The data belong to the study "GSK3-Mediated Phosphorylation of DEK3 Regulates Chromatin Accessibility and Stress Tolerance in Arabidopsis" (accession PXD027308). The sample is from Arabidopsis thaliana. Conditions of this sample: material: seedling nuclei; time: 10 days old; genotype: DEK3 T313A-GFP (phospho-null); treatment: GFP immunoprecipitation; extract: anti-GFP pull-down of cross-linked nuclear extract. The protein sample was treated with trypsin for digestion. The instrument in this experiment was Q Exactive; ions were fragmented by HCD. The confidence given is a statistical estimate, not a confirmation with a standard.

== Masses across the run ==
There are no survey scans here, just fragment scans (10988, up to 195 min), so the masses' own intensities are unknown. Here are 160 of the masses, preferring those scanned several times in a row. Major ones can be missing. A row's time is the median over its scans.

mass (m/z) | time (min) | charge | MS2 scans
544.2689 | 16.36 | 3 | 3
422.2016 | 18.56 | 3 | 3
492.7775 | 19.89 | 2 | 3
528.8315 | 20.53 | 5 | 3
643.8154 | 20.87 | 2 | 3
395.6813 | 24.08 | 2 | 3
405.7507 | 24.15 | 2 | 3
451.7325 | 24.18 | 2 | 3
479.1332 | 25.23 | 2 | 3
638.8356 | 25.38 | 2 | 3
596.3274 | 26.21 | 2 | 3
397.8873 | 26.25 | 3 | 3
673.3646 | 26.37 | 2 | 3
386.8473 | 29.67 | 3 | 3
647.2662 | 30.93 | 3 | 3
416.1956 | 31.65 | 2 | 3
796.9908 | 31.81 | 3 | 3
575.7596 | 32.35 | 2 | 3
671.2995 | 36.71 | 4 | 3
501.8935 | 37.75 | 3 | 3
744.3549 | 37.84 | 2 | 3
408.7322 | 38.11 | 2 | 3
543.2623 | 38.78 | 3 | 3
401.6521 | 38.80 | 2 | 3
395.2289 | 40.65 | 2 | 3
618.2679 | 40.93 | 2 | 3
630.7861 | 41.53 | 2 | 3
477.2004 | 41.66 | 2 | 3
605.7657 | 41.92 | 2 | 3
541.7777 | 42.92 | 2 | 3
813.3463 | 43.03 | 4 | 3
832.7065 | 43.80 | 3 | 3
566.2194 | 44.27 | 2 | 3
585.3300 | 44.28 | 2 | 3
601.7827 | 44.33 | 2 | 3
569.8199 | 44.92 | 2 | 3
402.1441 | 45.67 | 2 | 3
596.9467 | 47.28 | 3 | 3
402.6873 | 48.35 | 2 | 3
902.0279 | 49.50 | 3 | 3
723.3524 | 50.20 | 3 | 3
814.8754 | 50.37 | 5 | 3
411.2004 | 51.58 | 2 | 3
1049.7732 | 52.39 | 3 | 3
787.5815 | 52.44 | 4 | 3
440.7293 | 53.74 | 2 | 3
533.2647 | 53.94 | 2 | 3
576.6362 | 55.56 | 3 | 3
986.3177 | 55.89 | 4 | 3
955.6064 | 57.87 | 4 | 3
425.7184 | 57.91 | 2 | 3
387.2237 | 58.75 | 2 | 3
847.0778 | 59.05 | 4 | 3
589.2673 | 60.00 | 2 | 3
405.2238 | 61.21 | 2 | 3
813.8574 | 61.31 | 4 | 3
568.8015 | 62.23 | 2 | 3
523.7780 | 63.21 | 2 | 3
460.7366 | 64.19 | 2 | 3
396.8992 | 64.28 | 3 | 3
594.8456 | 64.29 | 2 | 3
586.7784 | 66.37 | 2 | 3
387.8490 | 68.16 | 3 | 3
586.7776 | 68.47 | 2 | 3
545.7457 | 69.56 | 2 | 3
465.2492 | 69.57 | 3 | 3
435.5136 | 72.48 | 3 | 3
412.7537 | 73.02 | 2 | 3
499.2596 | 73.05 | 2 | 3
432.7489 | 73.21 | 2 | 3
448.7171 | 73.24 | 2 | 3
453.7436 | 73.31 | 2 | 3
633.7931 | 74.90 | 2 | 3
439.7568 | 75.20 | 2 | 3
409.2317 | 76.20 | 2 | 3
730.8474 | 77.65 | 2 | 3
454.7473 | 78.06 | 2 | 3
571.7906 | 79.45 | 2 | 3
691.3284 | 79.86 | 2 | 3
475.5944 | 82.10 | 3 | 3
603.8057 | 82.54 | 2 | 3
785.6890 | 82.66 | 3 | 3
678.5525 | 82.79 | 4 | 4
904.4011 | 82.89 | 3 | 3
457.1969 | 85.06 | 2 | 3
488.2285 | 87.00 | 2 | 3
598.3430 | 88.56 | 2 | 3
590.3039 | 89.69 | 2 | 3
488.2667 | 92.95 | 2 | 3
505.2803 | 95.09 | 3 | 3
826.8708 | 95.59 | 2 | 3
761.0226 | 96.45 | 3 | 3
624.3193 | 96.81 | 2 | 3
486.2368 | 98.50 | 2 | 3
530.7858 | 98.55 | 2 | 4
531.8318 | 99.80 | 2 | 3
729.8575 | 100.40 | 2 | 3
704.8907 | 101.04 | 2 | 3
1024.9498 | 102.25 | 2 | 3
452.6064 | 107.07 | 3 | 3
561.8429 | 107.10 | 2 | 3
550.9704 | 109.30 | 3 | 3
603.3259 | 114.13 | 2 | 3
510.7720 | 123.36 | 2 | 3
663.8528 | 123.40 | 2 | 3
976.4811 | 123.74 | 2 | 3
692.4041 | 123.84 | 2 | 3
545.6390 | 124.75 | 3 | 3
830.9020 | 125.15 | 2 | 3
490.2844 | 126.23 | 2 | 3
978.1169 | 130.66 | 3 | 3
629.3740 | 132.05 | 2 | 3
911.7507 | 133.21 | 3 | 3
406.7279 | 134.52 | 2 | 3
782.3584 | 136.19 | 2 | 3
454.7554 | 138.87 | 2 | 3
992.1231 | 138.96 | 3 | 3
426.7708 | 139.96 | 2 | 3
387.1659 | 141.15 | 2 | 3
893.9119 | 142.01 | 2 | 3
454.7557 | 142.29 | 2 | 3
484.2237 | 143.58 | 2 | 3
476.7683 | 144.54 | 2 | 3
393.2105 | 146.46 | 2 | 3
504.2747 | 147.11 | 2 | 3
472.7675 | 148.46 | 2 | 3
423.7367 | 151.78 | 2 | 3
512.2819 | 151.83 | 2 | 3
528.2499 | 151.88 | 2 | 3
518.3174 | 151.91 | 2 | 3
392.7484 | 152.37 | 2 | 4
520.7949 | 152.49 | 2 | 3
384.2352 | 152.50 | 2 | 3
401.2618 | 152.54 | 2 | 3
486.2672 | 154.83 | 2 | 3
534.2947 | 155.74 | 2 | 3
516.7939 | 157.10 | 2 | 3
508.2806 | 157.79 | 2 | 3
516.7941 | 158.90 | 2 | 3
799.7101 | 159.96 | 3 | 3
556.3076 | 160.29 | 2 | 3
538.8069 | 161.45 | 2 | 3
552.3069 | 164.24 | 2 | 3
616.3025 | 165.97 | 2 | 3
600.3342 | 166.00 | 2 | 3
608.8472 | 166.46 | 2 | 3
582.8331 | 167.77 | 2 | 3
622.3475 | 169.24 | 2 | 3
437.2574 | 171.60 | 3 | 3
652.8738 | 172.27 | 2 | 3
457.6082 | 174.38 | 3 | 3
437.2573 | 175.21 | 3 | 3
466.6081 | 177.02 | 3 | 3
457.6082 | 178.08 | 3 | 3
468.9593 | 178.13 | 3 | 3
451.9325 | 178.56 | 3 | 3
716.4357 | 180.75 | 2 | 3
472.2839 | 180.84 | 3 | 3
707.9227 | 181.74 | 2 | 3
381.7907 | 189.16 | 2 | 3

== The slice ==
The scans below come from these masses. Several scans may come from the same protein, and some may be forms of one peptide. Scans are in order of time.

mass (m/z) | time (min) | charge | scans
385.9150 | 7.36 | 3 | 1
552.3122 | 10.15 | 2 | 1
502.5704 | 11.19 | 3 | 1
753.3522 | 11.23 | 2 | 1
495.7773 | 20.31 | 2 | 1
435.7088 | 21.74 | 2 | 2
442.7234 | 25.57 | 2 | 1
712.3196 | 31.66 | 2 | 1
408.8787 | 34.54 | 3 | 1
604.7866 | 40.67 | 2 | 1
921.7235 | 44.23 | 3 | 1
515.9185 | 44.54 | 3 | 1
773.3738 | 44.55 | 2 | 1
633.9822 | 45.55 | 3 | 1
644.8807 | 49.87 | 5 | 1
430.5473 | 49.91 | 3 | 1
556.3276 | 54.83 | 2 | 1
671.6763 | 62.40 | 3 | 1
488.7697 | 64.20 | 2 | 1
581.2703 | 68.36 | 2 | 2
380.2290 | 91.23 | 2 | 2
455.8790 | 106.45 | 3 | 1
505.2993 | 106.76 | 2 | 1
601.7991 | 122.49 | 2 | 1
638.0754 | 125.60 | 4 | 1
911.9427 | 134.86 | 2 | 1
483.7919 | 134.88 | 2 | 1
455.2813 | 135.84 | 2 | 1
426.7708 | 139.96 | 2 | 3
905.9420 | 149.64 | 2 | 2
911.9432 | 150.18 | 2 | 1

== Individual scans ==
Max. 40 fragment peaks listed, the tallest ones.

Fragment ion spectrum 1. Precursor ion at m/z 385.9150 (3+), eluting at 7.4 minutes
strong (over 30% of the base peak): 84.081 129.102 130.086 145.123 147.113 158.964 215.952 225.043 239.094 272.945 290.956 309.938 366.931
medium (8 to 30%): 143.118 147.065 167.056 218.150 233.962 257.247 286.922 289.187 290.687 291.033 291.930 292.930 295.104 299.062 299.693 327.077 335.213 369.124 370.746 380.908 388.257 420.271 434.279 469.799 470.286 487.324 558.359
Leading candidate: ARNKKAVVAAK, 0.99
Peak assignments: 84.081 -> imm(K-NH3); 129.102 -> y1-H2O; 130.086 -> y1-NH3; 147.113 -> y1; 218.150 -> y2; 289.187 -> y3; 290.687 -> b5-H2O 2+; 299.693 -> b5 2+; 335.213 -> b6 2+; 388.257 -> y4; 434.279 -> b8 2+; 469.799 -> b9 2+; 470.286 -> b4; 487.324 -> y5; 558.359 -> y6

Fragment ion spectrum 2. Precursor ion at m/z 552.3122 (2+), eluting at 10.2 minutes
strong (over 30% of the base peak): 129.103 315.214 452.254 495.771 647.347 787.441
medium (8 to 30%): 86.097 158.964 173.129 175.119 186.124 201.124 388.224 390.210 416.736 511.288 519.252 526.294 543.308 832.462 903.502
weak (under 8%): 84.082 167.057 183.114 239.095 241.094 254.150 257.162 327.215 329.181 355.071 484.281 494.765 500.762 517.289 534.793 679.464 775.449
Leading candidate: LSAGKKESAGR, 0.99
Peak assignments: 84.082 -> imm(K-NH3); 86.097 -> imm(L/I); 173.129 -> a2; 175.119 -> y1; 183.114 -> b2-H2O; 186.124 -> int(GK); 201.124 -> b2; 254.150 -> b3-H2O; 257.162 -> int(AGK); 329.181 -> b4; 388.224 -> y7 2+; 390.210 -> y4; 416.736 -> y8 2+; 452.254 -> y9 2+; 495.771 -> y10 2+; 519.252 -> y5; 543.308 -> p-H2O 2+; 647.347 -> y6; 775.449 -> y7; 832.462 -> y8; 903.502 -> y9

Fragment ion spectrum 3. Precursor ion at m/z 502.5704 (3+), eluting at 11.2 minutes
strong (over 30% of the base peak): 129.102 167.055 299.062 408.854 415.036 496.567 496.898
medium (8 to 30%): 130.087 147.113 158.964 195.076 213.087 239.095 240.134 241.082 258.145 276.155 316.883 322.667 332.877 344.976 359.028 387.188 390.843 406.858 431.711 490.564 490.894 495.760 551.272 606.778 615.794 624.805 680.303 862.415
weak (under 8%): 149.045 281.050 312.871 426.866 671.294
Leading candidate: QEEEKAEEKEEK, 0.90
Peak assignments: 129.102 -> y1-H2O; 130.087 -> y1-NH3; 147.113 -> y1; 241.082 -> b2-NH3; 258.145 -> y2-H2O; 276.155 -> y2; 322.667 -> y5-H2O 2+; 387.188 -> y3-H2O; 431.711 -> y7 2+; 495.760 -> y8 2+; 496.567 -> p-H2O 3+; 496.898 -> p-NH3 3+; 551.272 -> y9-H2O 2+; 606.778 -> b10-H2O 2+; 615.794 -> y10-H2O 2+; 624.805 -> y10 2+; 671.294 -> b11-H2O 2+; 680.303 -> b11 2+; 862.415 -> y7

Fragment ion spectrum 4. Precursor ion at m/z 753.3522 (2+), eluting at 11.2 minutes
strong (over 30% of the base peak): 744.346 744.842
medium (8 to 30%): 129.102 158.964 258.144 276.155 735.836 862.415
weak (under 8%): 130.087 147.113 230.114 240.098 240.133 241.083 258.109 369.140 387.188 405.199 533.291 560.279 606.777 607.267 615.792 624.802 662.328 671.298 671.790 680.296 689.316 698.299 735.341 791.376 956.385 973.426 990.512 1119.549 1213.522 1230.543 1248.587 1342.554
The same neutral mass as scan 3, at another charge and at about the same time. Recurring here: scan 3's b11 2+, y1, y2, y7 and y10 2+.
Leading candidate: QEEEKAEEKEEK, 0.99
Peak assignments: 129.102 -> y1-H2O; 130.087 -> y1-NH3; 147.113 -> y1; 230.114 -> a2; 240.098 -> b2-H2O; 241.083 -> b2-NH3; 258.109 -> b2; 258.144 -> y2-H2O; 276.155 -> y2; 369.140 -> b3-H2O; 387.188 -> y3-H2O; 405.199 -> y3; 533.291 -> y4; 560.279 -> y9 2+; 606.777 -> b10-H2O 2+; 607.267 -> b10-NH3 2+; 615.792 -> y10-H2O 2+; 624.802 -> y10 2+; 662.328 -> y5; 671.298 -> b11-H2O 2+; 671.790 -> b11-NH3 2+; 680.296 -> b11 2+; 689.316 -> y11 2+; 698.299 -> b6-NH3; 744.346 -> p-H2O 2+; 744.842 -> p-NH3 2+; 791.376 -> y6; 862.415 -> y7; 956.385 -> b8-NH3; 973.426 -> b8; 990.512 -> y8; 1119.549 -> y9; 1213.522 -> b10-NH3; 1230.543 -> b10; 1248.587 -> y10; 1342.554 -> b11-NH3

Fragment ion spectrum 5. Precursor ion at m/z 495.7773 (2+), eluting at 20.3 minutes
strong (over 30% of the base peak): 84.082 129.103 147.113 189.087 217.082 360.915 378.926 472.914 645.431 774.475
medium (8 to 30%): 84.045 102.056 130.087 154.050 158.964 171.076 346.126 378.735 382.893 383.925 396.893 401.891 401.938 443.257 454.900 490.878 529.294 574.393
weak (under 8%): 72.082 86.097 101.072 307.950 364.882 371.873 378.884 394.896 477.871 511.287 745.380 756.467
Leading candidate: SEEATKVVK, 0.99
Peak assignments: 72.082 -> imm(V); 84.045 -> imm(E-H2O); 84.082 -> imm(K-NH3); 102.056 -> imm(E); 129.103 -> y1-H2O; 130.087 -> y1-NH3; 147.113 -> y1; 189.087 -> a2; 217.082 -> b2; 346.126 -> b3; 378.735 -> y7-H2O 2+; 443.257 -> y8-H2O 2+; 574.393 -> y5; 645.431 -> y6; 745.380 -> b7; 756.467 -> y7-H2O; 774.475 -> y7

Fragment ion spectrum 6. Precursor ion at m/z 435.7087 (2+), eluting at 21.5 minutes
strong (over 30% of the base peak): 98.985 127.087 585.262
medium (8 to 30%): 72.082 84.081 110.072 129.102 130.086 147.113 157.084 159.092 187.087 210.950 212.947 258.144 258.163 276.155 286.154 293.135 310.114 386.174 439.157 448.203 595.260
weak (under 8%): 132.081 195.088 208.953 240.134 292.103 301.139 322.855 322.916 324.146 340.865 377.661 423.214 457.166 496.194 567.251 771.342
Leading candidate: VWHGDEK, 0.98
Peak assignments: 72.082 -> imm(V); 84.081 -> imm(K-NH3); 110.072 -> imm(H); 129.102 -> y1-H2O; 130.086 -> y1-NH3; 147.113 -> y1; 159.092 -> imm(W); 195.088 -> int(HG); 258.144 -> y2-H2O; 258.163 -> a2; 276.155 -> y2; 286.154 -> b2; 293.135 -> y5 2+; 310.114 -> int(HGD); 324.146 -> int(WH); 377.661 -> y6-NH3 2+; 386.174 -> y6 2+; 423.214 -> b3; 439.157 -> int(HGDE); 448.203 -> y4; 496.194 -> int(WHGD); 567.251 -> y5-H2O; 585.262 -> y5; 595.260 -> b5; 771.342 -> y6

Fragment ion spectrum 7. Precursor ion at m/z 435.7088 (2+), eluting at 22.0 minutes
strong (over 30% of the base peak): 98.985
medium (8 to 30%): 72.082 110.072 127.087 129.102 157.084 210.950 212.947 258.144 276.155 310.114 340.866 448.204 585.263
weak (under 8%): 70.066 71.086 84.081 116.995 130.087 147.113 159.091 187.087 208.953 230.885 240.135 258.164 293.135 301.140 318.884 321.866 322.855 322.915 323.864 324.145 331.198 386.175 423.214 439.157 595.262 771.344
The same precursor as scan 6. Recurring here: that scan's b5, y1, y2, y4, y5, y5 2+, y6 and y6 2+.
Leading candidate: VWHGDEK, 0.98
Peak assignments: 72.082 -> imm(V); 84.081 -> imm(K-NH3); 110.072 -> imm(H); 129.102 -> y1-H2O; 130.087 -> y1-NH3; 147.113 -> y1; 159.091 -> imm(W); 258.144 -> y2-H2O; 258.164 -> a2; 276.155 -> y2; 293.135 -> y5 2+; 310.114 -> int(HGD); 386.175 -> y6 2+; 423.214 -> b3; 439.157 -> int(HGDE); 448.204 -> y4; 585.263 -> y5; 595.262 -> b5; 771.344 -> y6

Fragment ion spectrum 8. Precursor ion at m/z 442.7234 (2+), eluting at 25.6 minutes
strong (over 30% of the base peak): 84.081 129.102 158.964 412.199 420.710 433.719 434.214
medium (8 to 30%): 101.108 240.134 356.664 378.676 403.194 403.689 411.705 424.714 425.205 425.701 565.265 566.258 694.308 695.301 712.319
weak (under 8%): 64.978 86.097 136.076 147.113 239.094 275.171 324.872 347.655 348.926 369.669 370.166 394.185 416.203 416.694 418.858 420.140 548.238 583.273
Leading candidate: unidentified

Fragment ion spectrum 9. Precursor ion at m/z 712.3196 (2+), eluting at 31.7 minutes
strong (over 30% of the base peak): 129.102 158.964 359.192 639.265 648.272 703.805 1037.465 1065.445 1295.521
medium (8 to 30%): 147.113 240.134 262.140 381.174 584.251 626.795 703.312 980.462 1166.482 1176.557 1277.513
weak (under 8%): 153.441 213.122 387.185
Leading candidate: KEEENENGIPDK with a sodium ion in place of a proton (+21.982 Da) (unlocalised), 0.90
Peak assignments: 129.102 -> y1-H2O; 147.113 -> y1; 240.134 -> b2-H2O; 262.140 -> y2; 359.192 -> y3; 387.185 -> b3; 639.265 -> b11 2+; 648.272 -> y11 2+; 703.312 -> p-H2O 2+; 703.805 -> p-NH3 2+; 1037.465 -> y9; 1065.445 -> b9; 1166.482 -> y10; 1277.513 -> b11; 1295.521 -> y11

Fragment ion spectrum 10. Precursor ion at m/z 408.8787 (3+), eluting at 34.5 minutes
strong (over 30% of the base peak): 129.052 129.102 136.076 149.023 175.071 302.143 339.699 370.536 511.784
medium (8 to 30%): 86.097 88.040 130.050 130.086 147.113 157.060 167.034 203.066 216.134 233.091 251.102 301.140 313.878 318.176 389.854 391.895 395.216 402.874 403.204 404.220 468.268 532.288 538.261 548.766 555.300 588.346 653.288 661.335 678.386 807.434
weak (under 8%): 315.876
Leading candidate: DSSKEFRVEK, 0.99
Peak assignments: 88.040 -> a1; 129.102 -> y1-H2O; 130.086 -> y1-NH3; 147.113 -> y1; 175.071 -> a2; 203.066 -> b2; 339.699 -> y5 2+; 370.536 -> y9 3+; 395.216 -> y6-H2O 2+; 402.874 -> p-H2O 3+; 403.204 -> p-NH3 3+; 404.220 -> y6 2+; 468.268 -> y7 2+; 511.784 -> y8 2+; 532.288 -> int(EFRV); 555.300 -> y9 2+; 678.386 -> y5; 807.434 -> y6

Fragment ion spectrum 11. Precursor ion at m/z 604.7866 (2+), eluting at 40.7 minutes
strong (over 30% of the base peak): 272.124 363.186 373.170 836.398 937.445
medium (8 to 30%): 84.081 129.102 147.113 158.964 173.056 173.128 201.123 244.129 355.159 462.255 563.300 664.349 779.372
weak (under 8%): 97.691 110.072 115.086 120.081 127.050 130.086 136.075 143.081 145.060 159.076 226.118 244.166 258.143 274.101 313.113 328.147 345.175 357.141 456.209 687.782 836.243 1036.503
Leading candidate: GDVTGDTTVSEK, 0.99
Peak assignments: 84.081 -> imm(K-NH3); 129.102 -> y1-H2O; 130.086 -> y1-NH3; 145.060 -> a2; 147.113 -> y1; 159.076 -> int(TG); 173.056 -> b2; 173.128 -> int(VT-CO); 201.123 -> int(VT); 244.129 -> a3; 258.143 -> y2-H2O; 272.124 -> b3; 274.101 -> int(TGD); 345.175 -> y3-H2O; 355.159 -> b4-H2O; 363.186 -> y3; 373.170 -> b4; 462.255 -> y4; 563.300 -> y5; 664.349 -> y6; 779.372 -> y7; 836.398 -> y8; 937.445 -> y9; 1036.503 -> y10

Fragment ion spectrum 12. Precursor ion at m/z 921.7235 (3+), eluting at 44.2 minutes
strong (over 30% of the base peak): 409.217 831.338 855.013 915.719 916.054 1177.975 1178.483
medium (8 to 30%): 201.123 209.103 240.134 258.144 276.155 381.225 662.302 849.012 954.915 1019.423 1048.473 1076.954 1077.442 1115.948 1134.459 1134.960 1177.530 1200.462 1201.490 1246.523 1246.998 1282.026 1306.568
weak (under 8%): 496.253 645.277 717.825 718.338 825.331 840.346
Leading candidate: SLAHSDDESEEEKEEEEKQEEEK, 0.99
Peak assignments: 201.123 -> b2; 209.103 -> int(AH); 258.144 -> y2-H2O; 276.155 -> y2; 381.225 -> a4; 409.217 -> b4; 496.253 -> b5; 645.277 -> y5-NH3; 662.302 -> y5; 717.825 -> y11 2+; 831.338 -> y20 3+; 855.013 -> y21 3+; 915.719 -> p-H2O 3+; 916.054 -> p-NH3 3+; 954.915 -> y15 2+; 1019.423 -> y16 2+; 1048.473 -> y8; 1076.954 -> y17 2+; 1134.459 -> y18 2+; 1134.960 -> y18 2+ isotope; 1177.530 -> y9; 1177.975 -> y19 2+; 1178.483 -> y19 2+ isotope; 1200.462 -> b11; 1246.523 -> y20 2+; 1282.026 -> y21 2+; 1306.568 -> y10

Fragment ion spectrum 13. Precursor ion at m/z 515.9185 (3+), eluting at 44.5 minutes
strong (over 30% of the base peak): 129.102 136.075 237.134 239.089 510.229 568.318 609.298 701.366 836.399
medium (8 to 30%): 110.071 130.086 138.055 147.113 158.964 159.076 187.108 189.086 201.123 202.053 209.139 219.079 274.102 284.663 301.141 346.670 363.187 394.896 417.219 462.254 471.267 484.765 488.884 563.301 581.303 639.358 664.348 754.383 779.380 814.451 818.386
Relative to scan 11, the neutral mass is about 337.18 Da heavier. Shared peaks include that scan's y1, y3, y4, y5, y6, y7 and y8. Moved by the same mass: that scan's b2 to 510.229 (b5 here), b3 to 609.298 (b6 here).
Leading candidate: HVTGDVTGDTTVSEK, 0.99
Peak assignments: 110.071 -> imm(H); 129.102 -> y1-H2O; 130.086 -> y1-NH3; 147.113 -> y1; 159.076 -> int(TG); 187.108 -> int(VS); 201.123 -> int(VT); 209.139 -> a2; 237.134 -> b2; 274.102 -> int(TGD); 346.670 -> b7-H2O 2+; 363.187 -> y3; 462.254 -> y4; 510.229 -> b5; 563.301 -> y5; 581.303 -> a6; 609.298 -> b6; 664.348 -> y6; 779.380 -> y7; 818.386 -> y8-H2O; 836.399 -> y8

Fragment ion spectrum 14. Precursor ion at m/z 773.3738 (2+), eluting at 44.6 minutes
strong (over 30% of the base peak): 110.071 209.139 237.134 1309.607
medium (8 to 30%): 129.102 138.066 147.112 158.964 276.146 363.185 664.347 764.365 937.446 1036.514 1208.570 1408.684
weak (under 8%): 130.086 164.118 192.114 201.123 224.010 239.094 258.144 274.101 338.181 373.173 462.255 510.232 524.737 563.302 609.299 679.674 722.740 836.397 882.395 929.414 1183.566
The same neutral mass as scan 13, in a different charge state and at about the same time. The peaks in common include scan 13's b5, b6, y1, y3, y4, y5, y6 and y8.
Leading candidate: HVTGDVTGDTTVSEK, 0.99
Peak assignments: 110.071 -> imm(H); 129.102 -> y1-H2O; 130.086 -> y1-NH3; 147.112 -> y1; 201.123 -> int(VT); 209.139 -> a2; 237.134 -> b2; 258.144 -> y2-H2O; 274.101 -> int(TGD); 338.181 -> b3; 363.185 -> y3; 373.173 -> int(VTGD); 462.255 -> y4; 510.232 -> b5; 563.302 -> y5; 609.299 -> b6; 664.347 -> y6; 764.365 -> p-H2O 2+; 836.397 -> y8; 882.395 -> b9; 937.446 -> y9; 1036.514 -> y10; 1183.566 -> b12; 1208.570 -> y12; 1309.607 -> y13; 1408.684 -> y14

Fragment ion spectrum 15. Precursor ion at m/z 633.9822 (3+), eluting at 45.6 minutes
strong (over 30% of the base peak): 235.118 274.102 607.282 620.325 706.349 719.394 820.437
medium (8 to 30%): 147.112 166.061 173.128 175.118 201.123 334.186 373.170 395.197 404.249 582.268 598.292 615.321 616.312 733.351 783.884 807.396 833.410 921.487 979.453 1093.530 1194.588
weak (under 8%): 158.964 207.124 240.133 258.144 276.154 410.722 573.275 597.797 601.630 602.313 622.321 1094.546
Leading candidate: PHVTGDVTGDTTVSEKEK, 0.99
Peak assignments: 147.112 -> y1; 173.128 -> int(VT-CO); 201.123 -> int(VT); 207.124 -> a2; 235.118 -> b2; 258.144 -> y2-H2O; 274.102 -> int(TGD); 276.154 -> y2; 334.186 -> b3; 373.170 -> int(VTGD); 395.197 -> b8-H2O 2+; 404.249 -> y3; 410.722 -> y7 2+; 582.268 -> b12-H2O 2+; 597.797 -> y11 2+; 601.630 -> y17 3+; 602.313 -> y5-H2O; 607.282 -> b6; 620.325 -> y5; 706.349 -> b7; 719.394 -> y6; 733.351 -> y14 2+; 807.396 -> b8; 820.437 -> y7; 833.410 -> y16 2+; 921.487 -> y8; 979.453 -> b10; 1093.530 -> y10; 1194.588 -> y11

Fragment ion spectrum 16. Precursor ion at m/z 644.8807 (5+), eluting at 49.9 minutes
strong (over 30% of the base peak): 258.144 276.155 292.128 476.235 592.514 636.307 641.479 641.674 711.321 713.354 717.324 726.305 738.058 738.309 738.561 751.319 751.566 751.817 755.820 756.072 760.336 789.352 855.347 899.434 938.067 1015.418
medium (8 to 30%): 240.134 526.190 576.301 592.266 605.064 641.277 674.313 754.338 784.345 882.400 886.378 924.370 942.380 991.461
Leading candidate: SLAHSDDESEEEKEEEEKQEEEKAEEK, 0.90
Peak assignments: 258.144 -> y2-H2O; 276.155 -> y2; 476.235 -> y4; 641.277 -> p-H2O 5+; 641.479 -> p-NH3 5+; 641.674 -> p-NH3 5+ isotope; 674.313 -> y16 3+; 717.324 -> y17 3+; 726.305 -> b7; 760.336 -> y18 3+; 789.352 -> y19 3+; 855.347 -> b8; 882.400 -> y14 2+; 924.370 -> b9-H2O; 938.067 -> y23 3+; 942.380 -> b9; 991.461 -> y8

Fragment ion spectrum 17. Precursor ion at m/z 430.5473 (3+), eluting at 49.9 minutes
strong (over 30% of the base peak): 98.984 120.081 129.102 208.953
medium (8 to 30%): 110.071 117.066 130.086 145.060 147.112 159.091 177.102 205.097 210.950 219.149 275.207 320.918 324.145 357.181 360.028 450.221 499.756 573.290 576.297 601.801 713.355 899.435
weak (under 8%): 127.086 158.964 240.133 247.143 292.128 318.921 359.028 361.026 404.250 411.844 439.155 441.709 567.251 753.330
Leading candidate: SGFVWHGDEKK, 0.99
Peak assignments: 110.071 -> imm(H); 117.066 -> a2; 120.081 -> imm(F); 129.102 -> y1-H2O; 130.086 -> y1-NH3; 145.060 -> b2; 147.112 -> y1; 159.091 -> imm(W); 177.102 -> int(GF-CO); 205.097 -> int(GF); 219.149 -> int(FV-CO); 247.143 -> int(FV); 275.207 -> y2; 292.128 -> b3; 324.145 -> int(WH); 357.181 -> y6 2+; 404.250 -> y3; 439.155 -> int(HGDE); 441.709 -> y7-NH3 2+; 450.221 -> y7 2+; 499.756 -> y8 2+; 573.290 -> y9 2+; 576.297 -> y5; 601.801 -> y10 2+; 713.355 -> y6; 899.435 -> y7

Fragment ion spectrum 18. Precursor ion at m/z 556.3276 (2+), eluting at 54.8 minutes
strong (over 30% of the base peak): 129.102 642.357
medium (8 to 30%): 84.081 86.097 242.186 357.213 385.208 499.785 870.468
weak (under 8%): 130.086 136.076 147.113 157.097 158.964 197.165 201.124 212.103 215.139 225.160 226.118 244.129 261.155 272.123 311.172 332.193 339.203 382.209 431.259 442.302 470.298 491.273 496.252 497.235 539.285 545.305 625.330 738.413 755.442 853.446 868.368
Leading candidate: LKDIPNVANK, 0.99
Peak assignments: 84.081 -> imm(K-NH3); 86.097 -> imm(L/I); 129.102 -> y1-H2O; 130.086 -> y1-NH3; 147.113 -> y1; 212.103 -> int(PN); 225.160 -> b2-NH3; 242.186 -> b2; 244.129 -> y2-NH3; 261.155 -> y2; 311.172 -> int(PNV); 332.193 -> y3; 339.203 -> b3-H2O; 357.213 -> b3; 382.209 -> int(PNVA); 431.259 -> y4; 442.302 -> a4; 470.298 -> b4; 491.273 -> y9-NH3 2+; 496.252 -> int(PNVAN); 499.785 -> y9 2+; 545.305 -> y5; 625.330 -> y6-NH3; 642.357 -> y6; 738.413 -> y7-NH3; 755.442 -> y7; 853.446 -> y8-NH3; 870.468 -> y8

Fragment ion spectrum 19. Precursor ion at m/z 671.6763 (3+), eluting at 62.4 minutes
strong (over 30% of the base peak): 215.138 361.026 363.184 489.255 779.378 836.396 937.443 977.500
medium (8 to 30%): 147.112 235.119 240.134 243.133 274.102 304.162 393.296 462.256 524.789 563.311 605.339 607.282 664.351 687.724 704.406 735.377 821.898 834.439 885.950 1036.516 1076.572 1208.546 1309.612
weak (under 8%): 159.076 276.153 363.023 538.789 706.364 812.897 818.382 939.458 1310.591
Against scan 13, this peptide measures about 467.27 Da heavier. Shared peaks include that scan's y1, y3, y4, y6, y7 and y8. Shifted by that mass: scan 13's b2 to 704.406 (b6 here), b5 to 977.500 (b9 here), b6 to 1076.572 (b10 here).
Leading candidate: LEKPHVTGDVTGDTTVSEK, 0.99
Peak assignments: 147.112 -> y1; 159.076 -> int(TG); 215.138 -> a2; 235.119 -> int(PH); 243.133 -> b2; 274.102 -> int(TGD); 276.153 -> y2; 363.184 -> y3; 462.256 -> y4; 489.255 -> b9 2+; 538.789 -> b10 2+; 605.339 -> b5; 607.282 -> int(PHVTGD); 664.351 -> y6; 704.406 -> b6; 779.378 -> y7; 812.897 -> y16-H2O 2+; 818.382 -> y8-H2O; 821.898 -> y16 2+; 836.396 -> y8; 885.950 -> y17 2+; 937.443 -> y9; 977.500 -> b9; 1036.516 -> y10; 1076.572 -> b10; 1208.546 -> y12; 1309.612 -> y13

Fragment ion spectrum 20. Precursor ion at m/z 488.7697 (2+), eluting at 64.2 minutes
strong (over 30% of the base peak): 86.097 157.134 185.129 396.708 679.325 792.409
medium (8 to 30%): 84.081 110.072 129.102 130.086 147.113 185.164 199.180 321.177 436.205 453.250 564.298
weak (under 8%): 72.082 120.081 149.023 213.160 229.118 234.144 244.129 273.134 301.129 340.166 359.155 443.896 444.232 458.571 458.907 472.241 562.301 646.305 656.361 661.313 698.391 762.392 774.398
Leading candidate: ALIDKDSSK, 0.99
Peak assignments: 84.081 -> imm(K-NH3); 86.097 -> imm(L/I); 129.102 -> y1-H2O; 130.086 -> y1-NH3; 147.113 -> y1; 157.134 -> a2; 185.129 -> b2; 229.118 -> int(ID); 234.144 -> y2; 244.129 -> int(DK); 321.177 -> y3; 340.166 -> y6 2+; 359.155 -> int(DKD); 396.708 -> y7 2+; 436.205 -> y4; 453.250 -> y8 2+; 472.241 -> int(IDKD); 564.298 -> y5; 656.361 -> b6; 661.313 -> y6-H2O; 679.325 -> y6; 774.398 -> y7-H2O; 792.409 -> y7

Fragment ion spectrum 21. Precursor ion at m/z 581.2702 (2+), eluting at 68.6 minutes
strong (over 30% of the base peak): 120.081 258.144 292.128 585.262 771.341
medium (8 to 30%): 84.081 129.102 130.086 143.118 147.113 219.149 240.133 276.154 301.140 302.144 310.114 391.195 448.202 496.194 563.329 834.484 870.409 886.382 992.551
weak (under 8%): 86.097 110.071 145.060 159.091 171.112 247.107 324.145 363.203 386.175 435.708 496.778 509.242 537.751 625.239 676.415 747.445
Relative to scan 17, the neutral mass is about 128.09 Da lighter. Shared peaks include that scan's b2, b3 and y1. Shifted by that mass, divided by the ion's charge: scan 17's y3 to 276.154 (y2 here), y5 to 448.202 (y4 here), y6 to 585.262 (y5 here), y7 to 771.341 (y6 here), y8 2+ to 435.708 (y7 2+ here).
Leading candidate: SGFVWHGDEK, 0.99
Peak assignments: 84.081 -> imm(K-NH3); 110.071 -> imm(H); 120.081 -> imm(F); 129.102 -> y1-H2O; 130.086 -> y1-NH3; 145.060 -> b2; 147.113 -> y1; 159.091 -> imm(W); 258.144 -> y2-H2O; 276.154 -> y2; 292.128 -> b3; 310.114 -> int(HGD); 324.145 -> int(WH); 363.203 -> a4; 391.195 -> b4; 435.708 -> y7 2+; 448.202 -> y4; 496.194 -> int(WHGD); 509.242 -> y8 2+; 537.751 -> y9 2+; 585.262 -> y5; 771.341 -> y6; 870.409 -> y7; 886.382 -> b8

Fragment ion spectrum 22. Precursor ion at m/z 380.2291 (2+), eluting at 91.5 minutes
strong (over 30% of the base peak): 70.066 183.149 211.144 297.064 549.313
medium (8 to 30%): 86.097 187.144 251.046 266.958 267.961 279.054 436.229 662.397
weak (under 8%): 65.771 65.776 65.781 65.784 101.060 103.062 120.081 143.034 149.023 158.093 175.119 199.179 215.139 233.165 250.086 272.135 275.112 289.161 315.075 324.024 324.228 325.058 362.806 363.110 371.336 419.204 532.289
Leading candidate: PILFGGR, 0.99
Peak assignments: 70.066 -> imm(P); 86.097 -> imm(L/I); 120.081 -> imm(F); 158.093 -> y1-NH3; 175.119 -> y1; 183.149 -> a2; 211.144 -> b2; 272.135 -> y3-NH3; 289.161 -> y3; 324.228 -> b3; 419.204 -> y4-NH3; 436.229 -> y4; 532.289 -> y5-NH3; 549.313 -> y5; 662.397 -> y6

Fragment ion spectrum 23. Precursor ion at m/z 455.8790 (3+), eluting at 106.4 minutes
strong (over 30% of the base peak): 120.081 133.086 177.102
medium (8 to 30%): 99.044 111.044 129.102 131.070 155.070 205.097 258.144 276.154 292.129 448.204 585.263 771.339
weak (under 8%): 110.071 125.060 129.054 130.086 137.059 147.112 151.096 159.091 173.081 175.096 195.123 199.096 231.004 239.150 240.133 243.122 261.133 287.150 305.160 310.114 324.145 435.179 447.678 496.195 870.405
Against scan 21, the neutral mass is about 204.09 Da heavier. Shared peaks include that scan's y1, y2, y4, y5, y6 and y7.
Leading candidate: GFSGFVWHGDEK, 0.99
Peak assignments: 110.071 -> imm(H); 120.081 -> imm(F); 129.102 -> y1-H2O; 130.086 -> y1-NH3; 147.112 -> y1; 159.091 -> imm(W); 177.102 -> a2; 205.097 -> b2; 258.144 -> y2-H2O; 276.154 -> y2; 292.129 -> b3; 310.114 -> int(HGD); 324.145 -> int(WH); 448.204 -> y4; 496.195 -> int(WHGD); 585.263 -> y5; 771.339 -> y6; 870.405 -> y7

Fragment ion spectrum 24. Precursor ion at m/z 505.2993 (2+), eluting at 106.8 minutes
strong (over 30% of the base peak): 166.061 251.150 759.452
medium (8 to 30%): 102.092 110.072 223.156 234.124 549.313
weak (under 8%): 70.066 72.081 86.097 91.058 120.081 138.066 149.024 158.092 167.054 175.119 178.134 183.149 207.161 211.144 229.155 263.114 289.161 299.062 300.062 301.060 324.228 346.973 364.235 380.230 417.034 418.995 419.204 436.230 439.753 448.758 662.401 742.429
Relative to scan 22, this peptide measures about 250.14 Da heavier. The peaks in common include scan 22's y1, y3, y4, y5 and y6.
Leading candidate: LHPILFGGR, 0.99
Peak assignments: 70.066 -> imm(P); 86.097 -> imm(L/I); 110.072 -> imm(H); 120.081 -> imm(F); 158.092 -> y1-NH3; 175.119 -> y1; 183.149 -> int(PI-CO); 211.144 -> int(PI); 223.156 -> a2; 251.150 -> b2; 289.161 -> y3; 324.228 -> int(PIL); 380.230 -> y7 2+; 419.204 -> y4-NH3; 436.230 -> y4; 448.758 -> y8 2+; 549.313 -> y5; 662.401 -> y6; 742.429 -> y7-NH3; 759.452 -> y7

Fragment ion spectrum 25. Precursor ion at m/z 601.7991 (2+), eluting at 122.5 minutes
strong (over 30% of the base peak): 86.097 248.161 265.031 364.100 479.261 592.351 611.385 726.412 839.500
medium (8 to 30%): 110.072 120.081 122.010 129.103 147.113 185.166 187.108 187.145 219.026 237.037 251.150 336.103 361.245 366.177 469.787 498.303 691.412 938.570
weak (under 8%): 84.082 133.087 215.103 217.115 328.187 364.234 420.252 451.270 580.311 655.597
Leading candidate: C[+45.9877]DVLDIHITK, 0.90
Peak assignments: 84.082 -> imm(K-NH3); 86.097 -> imm(L/I); 110.072 -> imm(H); 122.010 -> a1; 129.103 -> y1-H2O; 147.113 -> y1; 187.108 -> int(DV-CO); 215.103 -> int(DV); 237.037 -> a2; 248.161 -> y2; 251.150 -> int(IH); 265.031 -> b2; 328.187 -> int(DVL); 336.103 -> a3; 361.245 -> y3; 364.100 -> b3; 364.234 -> int(IHI); 366.177 -> int(DIH); 420.252 -> y7 2+; 469.787 -> y8 2+; 479.261 -> int(LDIH); 498.303 -> y4; 611.385 -> y5; 726.412 -> y6; 839.500 -> y7; 938.570 -> y8

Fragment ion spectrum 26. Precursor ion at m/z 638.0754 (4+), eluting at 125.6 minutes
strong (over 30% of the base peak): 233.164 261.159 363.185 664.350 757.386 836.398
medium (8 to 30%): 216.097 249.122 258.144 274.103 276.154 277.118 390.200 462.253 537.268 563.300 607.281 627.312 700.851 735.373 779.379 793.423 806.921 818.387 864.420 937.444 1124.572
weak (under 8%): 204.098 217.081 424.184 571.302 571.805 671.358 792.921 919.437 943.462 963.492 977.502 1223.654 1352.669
Relative to scan 19, the neutral mass is about 536.27 Da heavier. The peaks in common include that scan's y2, y3, y4, y6, y7, y8 and y9. Moved by the same mass, divided by the ion's charge: that scan's b9 2+ to 757.386 (b13 2+ here), b10 2+ to 806.921 (b14 2+ here).
Leading candidate: LFEFLEKPHVTGDVTGDTTVSEK, 0.99
Peak assignments: 217.081 -> int(DT); 233.164 -> a2; 249.122 -> int(FE-CO); 258.144 -> y2-H2O; 261.159 -> b2; 274.103 -> int(TGD); 276.154 -> y2; 277.118 -> int(FE); 363.185 -> y3; 390.200 -> b3; 424.184 -> int(FEF); 462.253 -> y4; 537.268 -> b4; 563.300 -> y5; 571.302 -> b9 2+; 607.281 -> int(PHVTGD); 664.350 -> y6; 671.358 -> b11 2+; 757.386 -> b13 2+; 779.379 -> y7; 806.921 -> b14 2+; 818.387 -> y8-H2O; 836.398 -> y8; 919.437 -> y9-H2O; 937.444 -> y9; 943.462 -> b17 2+; 1124.572 -> b9-NH3

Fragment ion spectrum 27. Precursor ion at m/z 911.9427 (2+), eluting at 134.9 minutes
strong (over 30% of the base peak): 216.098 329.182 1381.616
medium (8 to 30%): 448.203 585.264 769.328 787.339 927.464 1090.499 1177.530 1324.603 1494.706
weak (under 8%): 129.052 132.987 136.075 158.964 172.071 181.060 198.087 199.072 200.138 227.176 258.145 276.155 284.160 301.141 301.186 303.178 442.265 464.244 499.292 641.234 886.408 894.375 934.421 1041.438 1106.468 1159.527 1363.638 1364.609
Relative to scan 23, this peptide measures about 457.26 Da heavier. Shared peaks include that scan's y2, y4 and y5.
Leading candidate: TNILGFSGFVW[Oxidation]HGDEK, 0.90
Peak assignments: 198.087 -> b2-H2O; 199.072 -> b2-NH3; 216.098 -> b2; 227.176 -> int(IL); 258.145 -> y2-H2O; 276.155 -> y2; 301.186 -> a3; 329.182 -> b3; 442.265 -> b4; 448.203 -> y4; 499.292 -> b5; 585.264 -> y5; 769.328 -> y6-H2O; 787.339 -> y6; 886.408 -> y7; 1090.499 -> y9; 1159.527 -> y10-H2O; 1177.530 -> y10; 1324.603 -> y11; 1364.609 -> y12-NH3; 1381.616 -> y12; 1494.706 -> y13

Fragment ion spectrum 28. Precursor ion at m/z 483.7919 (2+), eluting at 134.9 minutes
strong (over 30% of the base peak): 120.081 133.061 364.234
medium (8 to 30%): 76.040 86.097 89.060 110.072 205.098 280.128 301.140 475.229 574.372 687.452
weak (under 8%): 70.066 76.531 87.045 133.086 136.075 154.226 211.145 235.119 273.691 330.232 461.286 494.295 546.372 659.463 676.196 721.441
Leading candidate: LLHPILFGG, 0.99
Peak assignments: 70.066 -> imm(P); 76.040 -> y1; 86.097 -> imm(L/I); 110.072 -> imm(H); 120.081 -> imm(F); 133.061 -> y2; 205.098 -> int(FG); 211.145 -> int(PI); 235.119 -> int(HP); 280.128 -> y3; 364.234 -> b3; 461.286 -> b4; 546.372 -> a5; 574.372 -> b5; 659.463 -> a6; 687.452 -> b6

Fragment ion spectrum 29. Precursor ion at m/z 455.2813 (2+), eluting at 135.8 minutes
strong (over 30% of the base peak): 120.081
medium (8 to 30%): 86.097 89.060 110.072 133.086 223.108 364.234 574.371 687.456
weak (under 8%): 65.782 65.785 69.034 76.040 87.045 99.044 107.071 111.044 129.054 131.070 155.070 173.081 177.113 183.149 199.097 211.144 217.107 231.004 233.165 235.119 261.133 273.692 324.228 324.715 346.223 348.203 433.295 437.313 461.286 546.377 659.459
Relative to scan 28, the neutral mass is about 57.02 Da lighter. Recurring here: scan 28's b3, b4, b5, b6 and y1. Shifted by that mass: scan 28's y3 to 223.108 (y2 here).
Leading candidate: LLHPILFG, 0.98
Peak assignments: 76.040 -> y1; 86.097 -> imm(L/I); 110.072 -> imm(H); 120.081 -> imm(F); 183.149 -> int(PI-CO); 211.144 -> int(PI); 223.108 -> y2; 235.119 -> int(HP); 324.228 -> int(PIL); 346.223 -> b3-H2O; 348.203 -> int(LHP); 364.234 -> b3; 433.295 -> a4; 461.286 -> b4; 546.377 -> a5; 574.371 -> b5; 659.459 -> a6; 687.456 -> b6

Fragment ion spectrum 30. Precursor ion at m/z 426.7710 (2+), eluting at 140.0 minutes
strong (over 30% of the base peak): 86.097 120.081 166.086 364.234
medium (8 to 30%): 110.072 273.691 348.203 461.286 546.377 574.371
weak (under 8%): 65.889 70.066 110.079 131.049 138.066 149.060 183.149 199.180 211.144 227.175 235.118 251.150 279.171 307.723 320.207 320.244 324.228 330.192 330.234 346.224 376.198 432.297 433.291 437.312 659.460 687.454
Against scan 29, the neutral mass is about 57.02 Da lighter. Shared peaks include scan 29's b3, b4, b5 and b6. Moved by the same mass: that scan's y2 to 166.086 (y1 here).
Leading candidate: LLHPILF, 0.95
Peak assignments: 70.066 -> imm(P); 86.097 -> imm(L/I); 110.072 -> imm(H); 120.081 -> imm(F); 166.086 -> y1; 183.149 -> int(PI-CO); 199.180 -> a2; 211.144 -> int(PI); 227.175 -> b2; 235.118 -> int(HP); 251.150 -> int(LH); 279.171 -> y2; 324.228 -> int(PIL); 346.224 -> b3-H2O; 348.203 -> int(LHP); 364.234 -> b3; 433.291 -> a4; 461.286 -> b4; 546.377 -> a5; 574.371 -> b5; 659.460 -> a6; 687.454 -> b6

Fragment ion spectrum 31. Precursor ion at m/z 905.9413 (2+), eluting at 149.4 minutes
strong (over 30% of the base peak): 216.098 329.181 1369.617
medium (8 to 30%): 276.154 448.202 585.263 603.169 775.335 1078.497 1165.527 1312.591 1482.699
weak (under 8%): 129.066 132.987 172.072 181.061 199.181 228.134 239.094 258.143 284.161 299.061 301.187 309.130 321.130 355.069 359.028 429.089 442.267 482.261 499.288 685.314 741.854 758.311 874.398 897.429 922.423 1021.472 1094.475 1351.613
Against scan 27, this peptide measures about 12.00 Da lighter. Recurring here: scan 27's b2, b3, b4, b5, y2, y4 and y5. Moved by the same mass: scan 27's y6 to 775.335, y7 to 874.398, y9 to 1078.497, y10 to 1165.527, y11 to 1312.591.
Leading candidate: TNILGFSGFVW[Trp->Kynurenin]HGDEK, 0.90
Peak assignments: 216.098 -> b2; 228.134 -> int(NI); 258.143 -> y2-H2O; 276.154 -> y2; 301.187 -> a3; 329.181 -> b3; 442.267 -> b4; 448.202 -> y4; 482.261 -> b5-NH3; 499.288 -> b5; 585.263 -> y5; 685.314 -> y12 2+; 741.854 -> y13 2+; 758.311 -> y6-NH3; 775.335 -> y6; 874.398 -> y7; 897.429 -> p-NH3 2+; 1021.472 -> y8; 1078.497 -> y9; 1165.527 -> y10; 1312.591 -> y11; 1351.613 -> y12-H2O; 1369.617 -> y12; 1482.699 -> y13

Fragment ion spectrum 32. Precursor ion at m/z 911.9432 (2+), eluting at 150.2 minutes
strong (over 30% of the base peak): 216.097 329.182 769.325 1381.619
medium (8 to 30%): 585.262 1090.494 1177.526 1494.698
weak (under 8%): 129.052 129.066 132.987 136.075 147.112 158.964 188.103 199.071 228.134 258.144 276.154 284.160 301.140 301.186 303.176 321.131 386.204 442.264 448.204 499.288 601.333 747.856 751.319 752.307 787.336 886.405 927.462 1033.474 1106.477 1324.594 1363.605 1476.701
The same precursor as scan 27, but 15 min later. Recurring here: that scan's y5, y6, y7, y9, y10, y11, y12 and y13.
Leading candidate: TNILGFSGFVW[Oxidation]HGDEK, 0.90
Peak assignments: 147.112 -> y1; 188.103 -> a2; 199.071 -> b2-NH3; 216.097 -> b2; 228.134 -> int(NI); 258.144 -> y2-H2O; 276.154 -> y2; 301.186 -> a3; 329.182 -> b3; 442.264 -> b4; 448.204 -> y4; 499.288 -> b5; 585.262 -> y5; 747.856 -> y13 2+; 769.325 -> y6-H2O; 787.336 -> y6; 886.405 -> y7; 1033.474 -> y8; 1090.494 -> y9; 1177.526 -> y10; 1324.594 -> y11; 1363.605 -> y12-H2O; 1381.619 -> y12; 1476.701 -> y13-H2O; 1494.698 -> y13

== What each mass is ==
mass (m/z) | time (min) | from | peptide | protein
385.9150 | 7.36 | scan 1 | ARNKKAVVAAK | DEK3
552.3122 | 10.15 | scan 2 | LSAGKKESAGR | DEK3
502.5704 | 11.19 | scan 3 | QEEEKAEEKEEK | DEK3
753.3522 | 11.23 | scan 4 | QEEEKAEEKEEK | DEK3
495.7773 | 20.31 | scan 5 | SEEATKVVK | DEK3
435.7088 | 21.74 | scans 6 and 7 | VWHGDEK | DEK3
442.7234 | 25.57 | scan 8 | unknown | -
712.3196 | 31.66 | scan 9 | KEEENENGIPDK plus a sodium ion in place of a proton (+21.982 Da), site not determined | DEK3
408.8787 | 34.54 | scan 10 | DSSKEFRVEK | DEK3
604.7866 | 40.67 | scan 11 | GDVTGDTTVSEK | DEK3
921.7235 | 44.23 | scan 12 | SLAHSDDESEEEKEEEEKQEEEK | DEK3
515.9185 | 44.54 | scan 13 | HVTGDVTGDTTVSEK | DEK3
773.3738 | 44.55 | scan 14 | HVTGDVTGDTTVSEK | DEK3
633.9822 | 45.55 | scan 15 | PHVTGDVTGDTTVSEKEK | DEK3
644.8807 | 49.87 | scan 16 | SLAHSDDESEEEKEEEEKQEEEKAEEK | DEK3
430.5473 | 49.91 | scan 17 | SGFVWHGDEKK | DEK3
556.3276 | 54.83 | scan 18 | LKDIPNVANK | DEK3
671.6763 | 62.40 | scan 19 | LEKPHVTGDVTGDTTVSEK | DEK3
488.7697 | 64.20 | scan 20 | ALIDKDSSK | DEK3
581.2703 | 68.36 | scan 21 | SGFVWHGDEK | DEK3
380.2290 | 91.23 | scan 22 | PILFGGR | DEK3
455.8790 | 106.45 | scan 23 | GFSGFVWHGDEK | DEK3
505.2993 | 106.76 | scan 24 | LHPILFGGR | DEK3
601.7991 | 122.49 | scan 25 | C[+45.9877]DVLDIHITK | DEK3
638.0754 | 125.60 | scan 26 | LFEFLEKPHVTGDVTGDTTVSEK | DEK3
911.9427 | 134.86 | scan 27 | TNILGFSGFVW[Oxidation]HGDEK | DEK3
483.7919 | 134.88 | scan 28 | LLHPILFGG | DEK3
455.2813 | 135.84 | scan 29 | LLHPILFG | DEK3
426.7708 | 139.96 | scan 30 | LLHPILF | DEK3
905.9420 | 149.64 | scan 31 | TNILGFSGFVW[Trp->Kynurenin]HGDEK | DEK3
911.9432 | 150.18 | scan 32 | TNILGFSGFVW[Oxidation]HGDEK | DEK3

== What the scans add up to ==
- Scans 1, 2, 3, 4, 5, 6, 7, 9, 10, 11, 12, 13, 14, 15, 16, 17, 18, 19, 20, 21, 22, 23, 24, 25, 26, 27, 28, 29, 30, 31 and 32: 26 peptides of DEK domain-containing chromatin-associated protein 3 (DEK3, Q9SUA1). These scans cover residues 331-345, 351-360, 372-381, 390-406, 427-436, 448-472, 505-513, 515-556 and 590-611 of its 763 residues.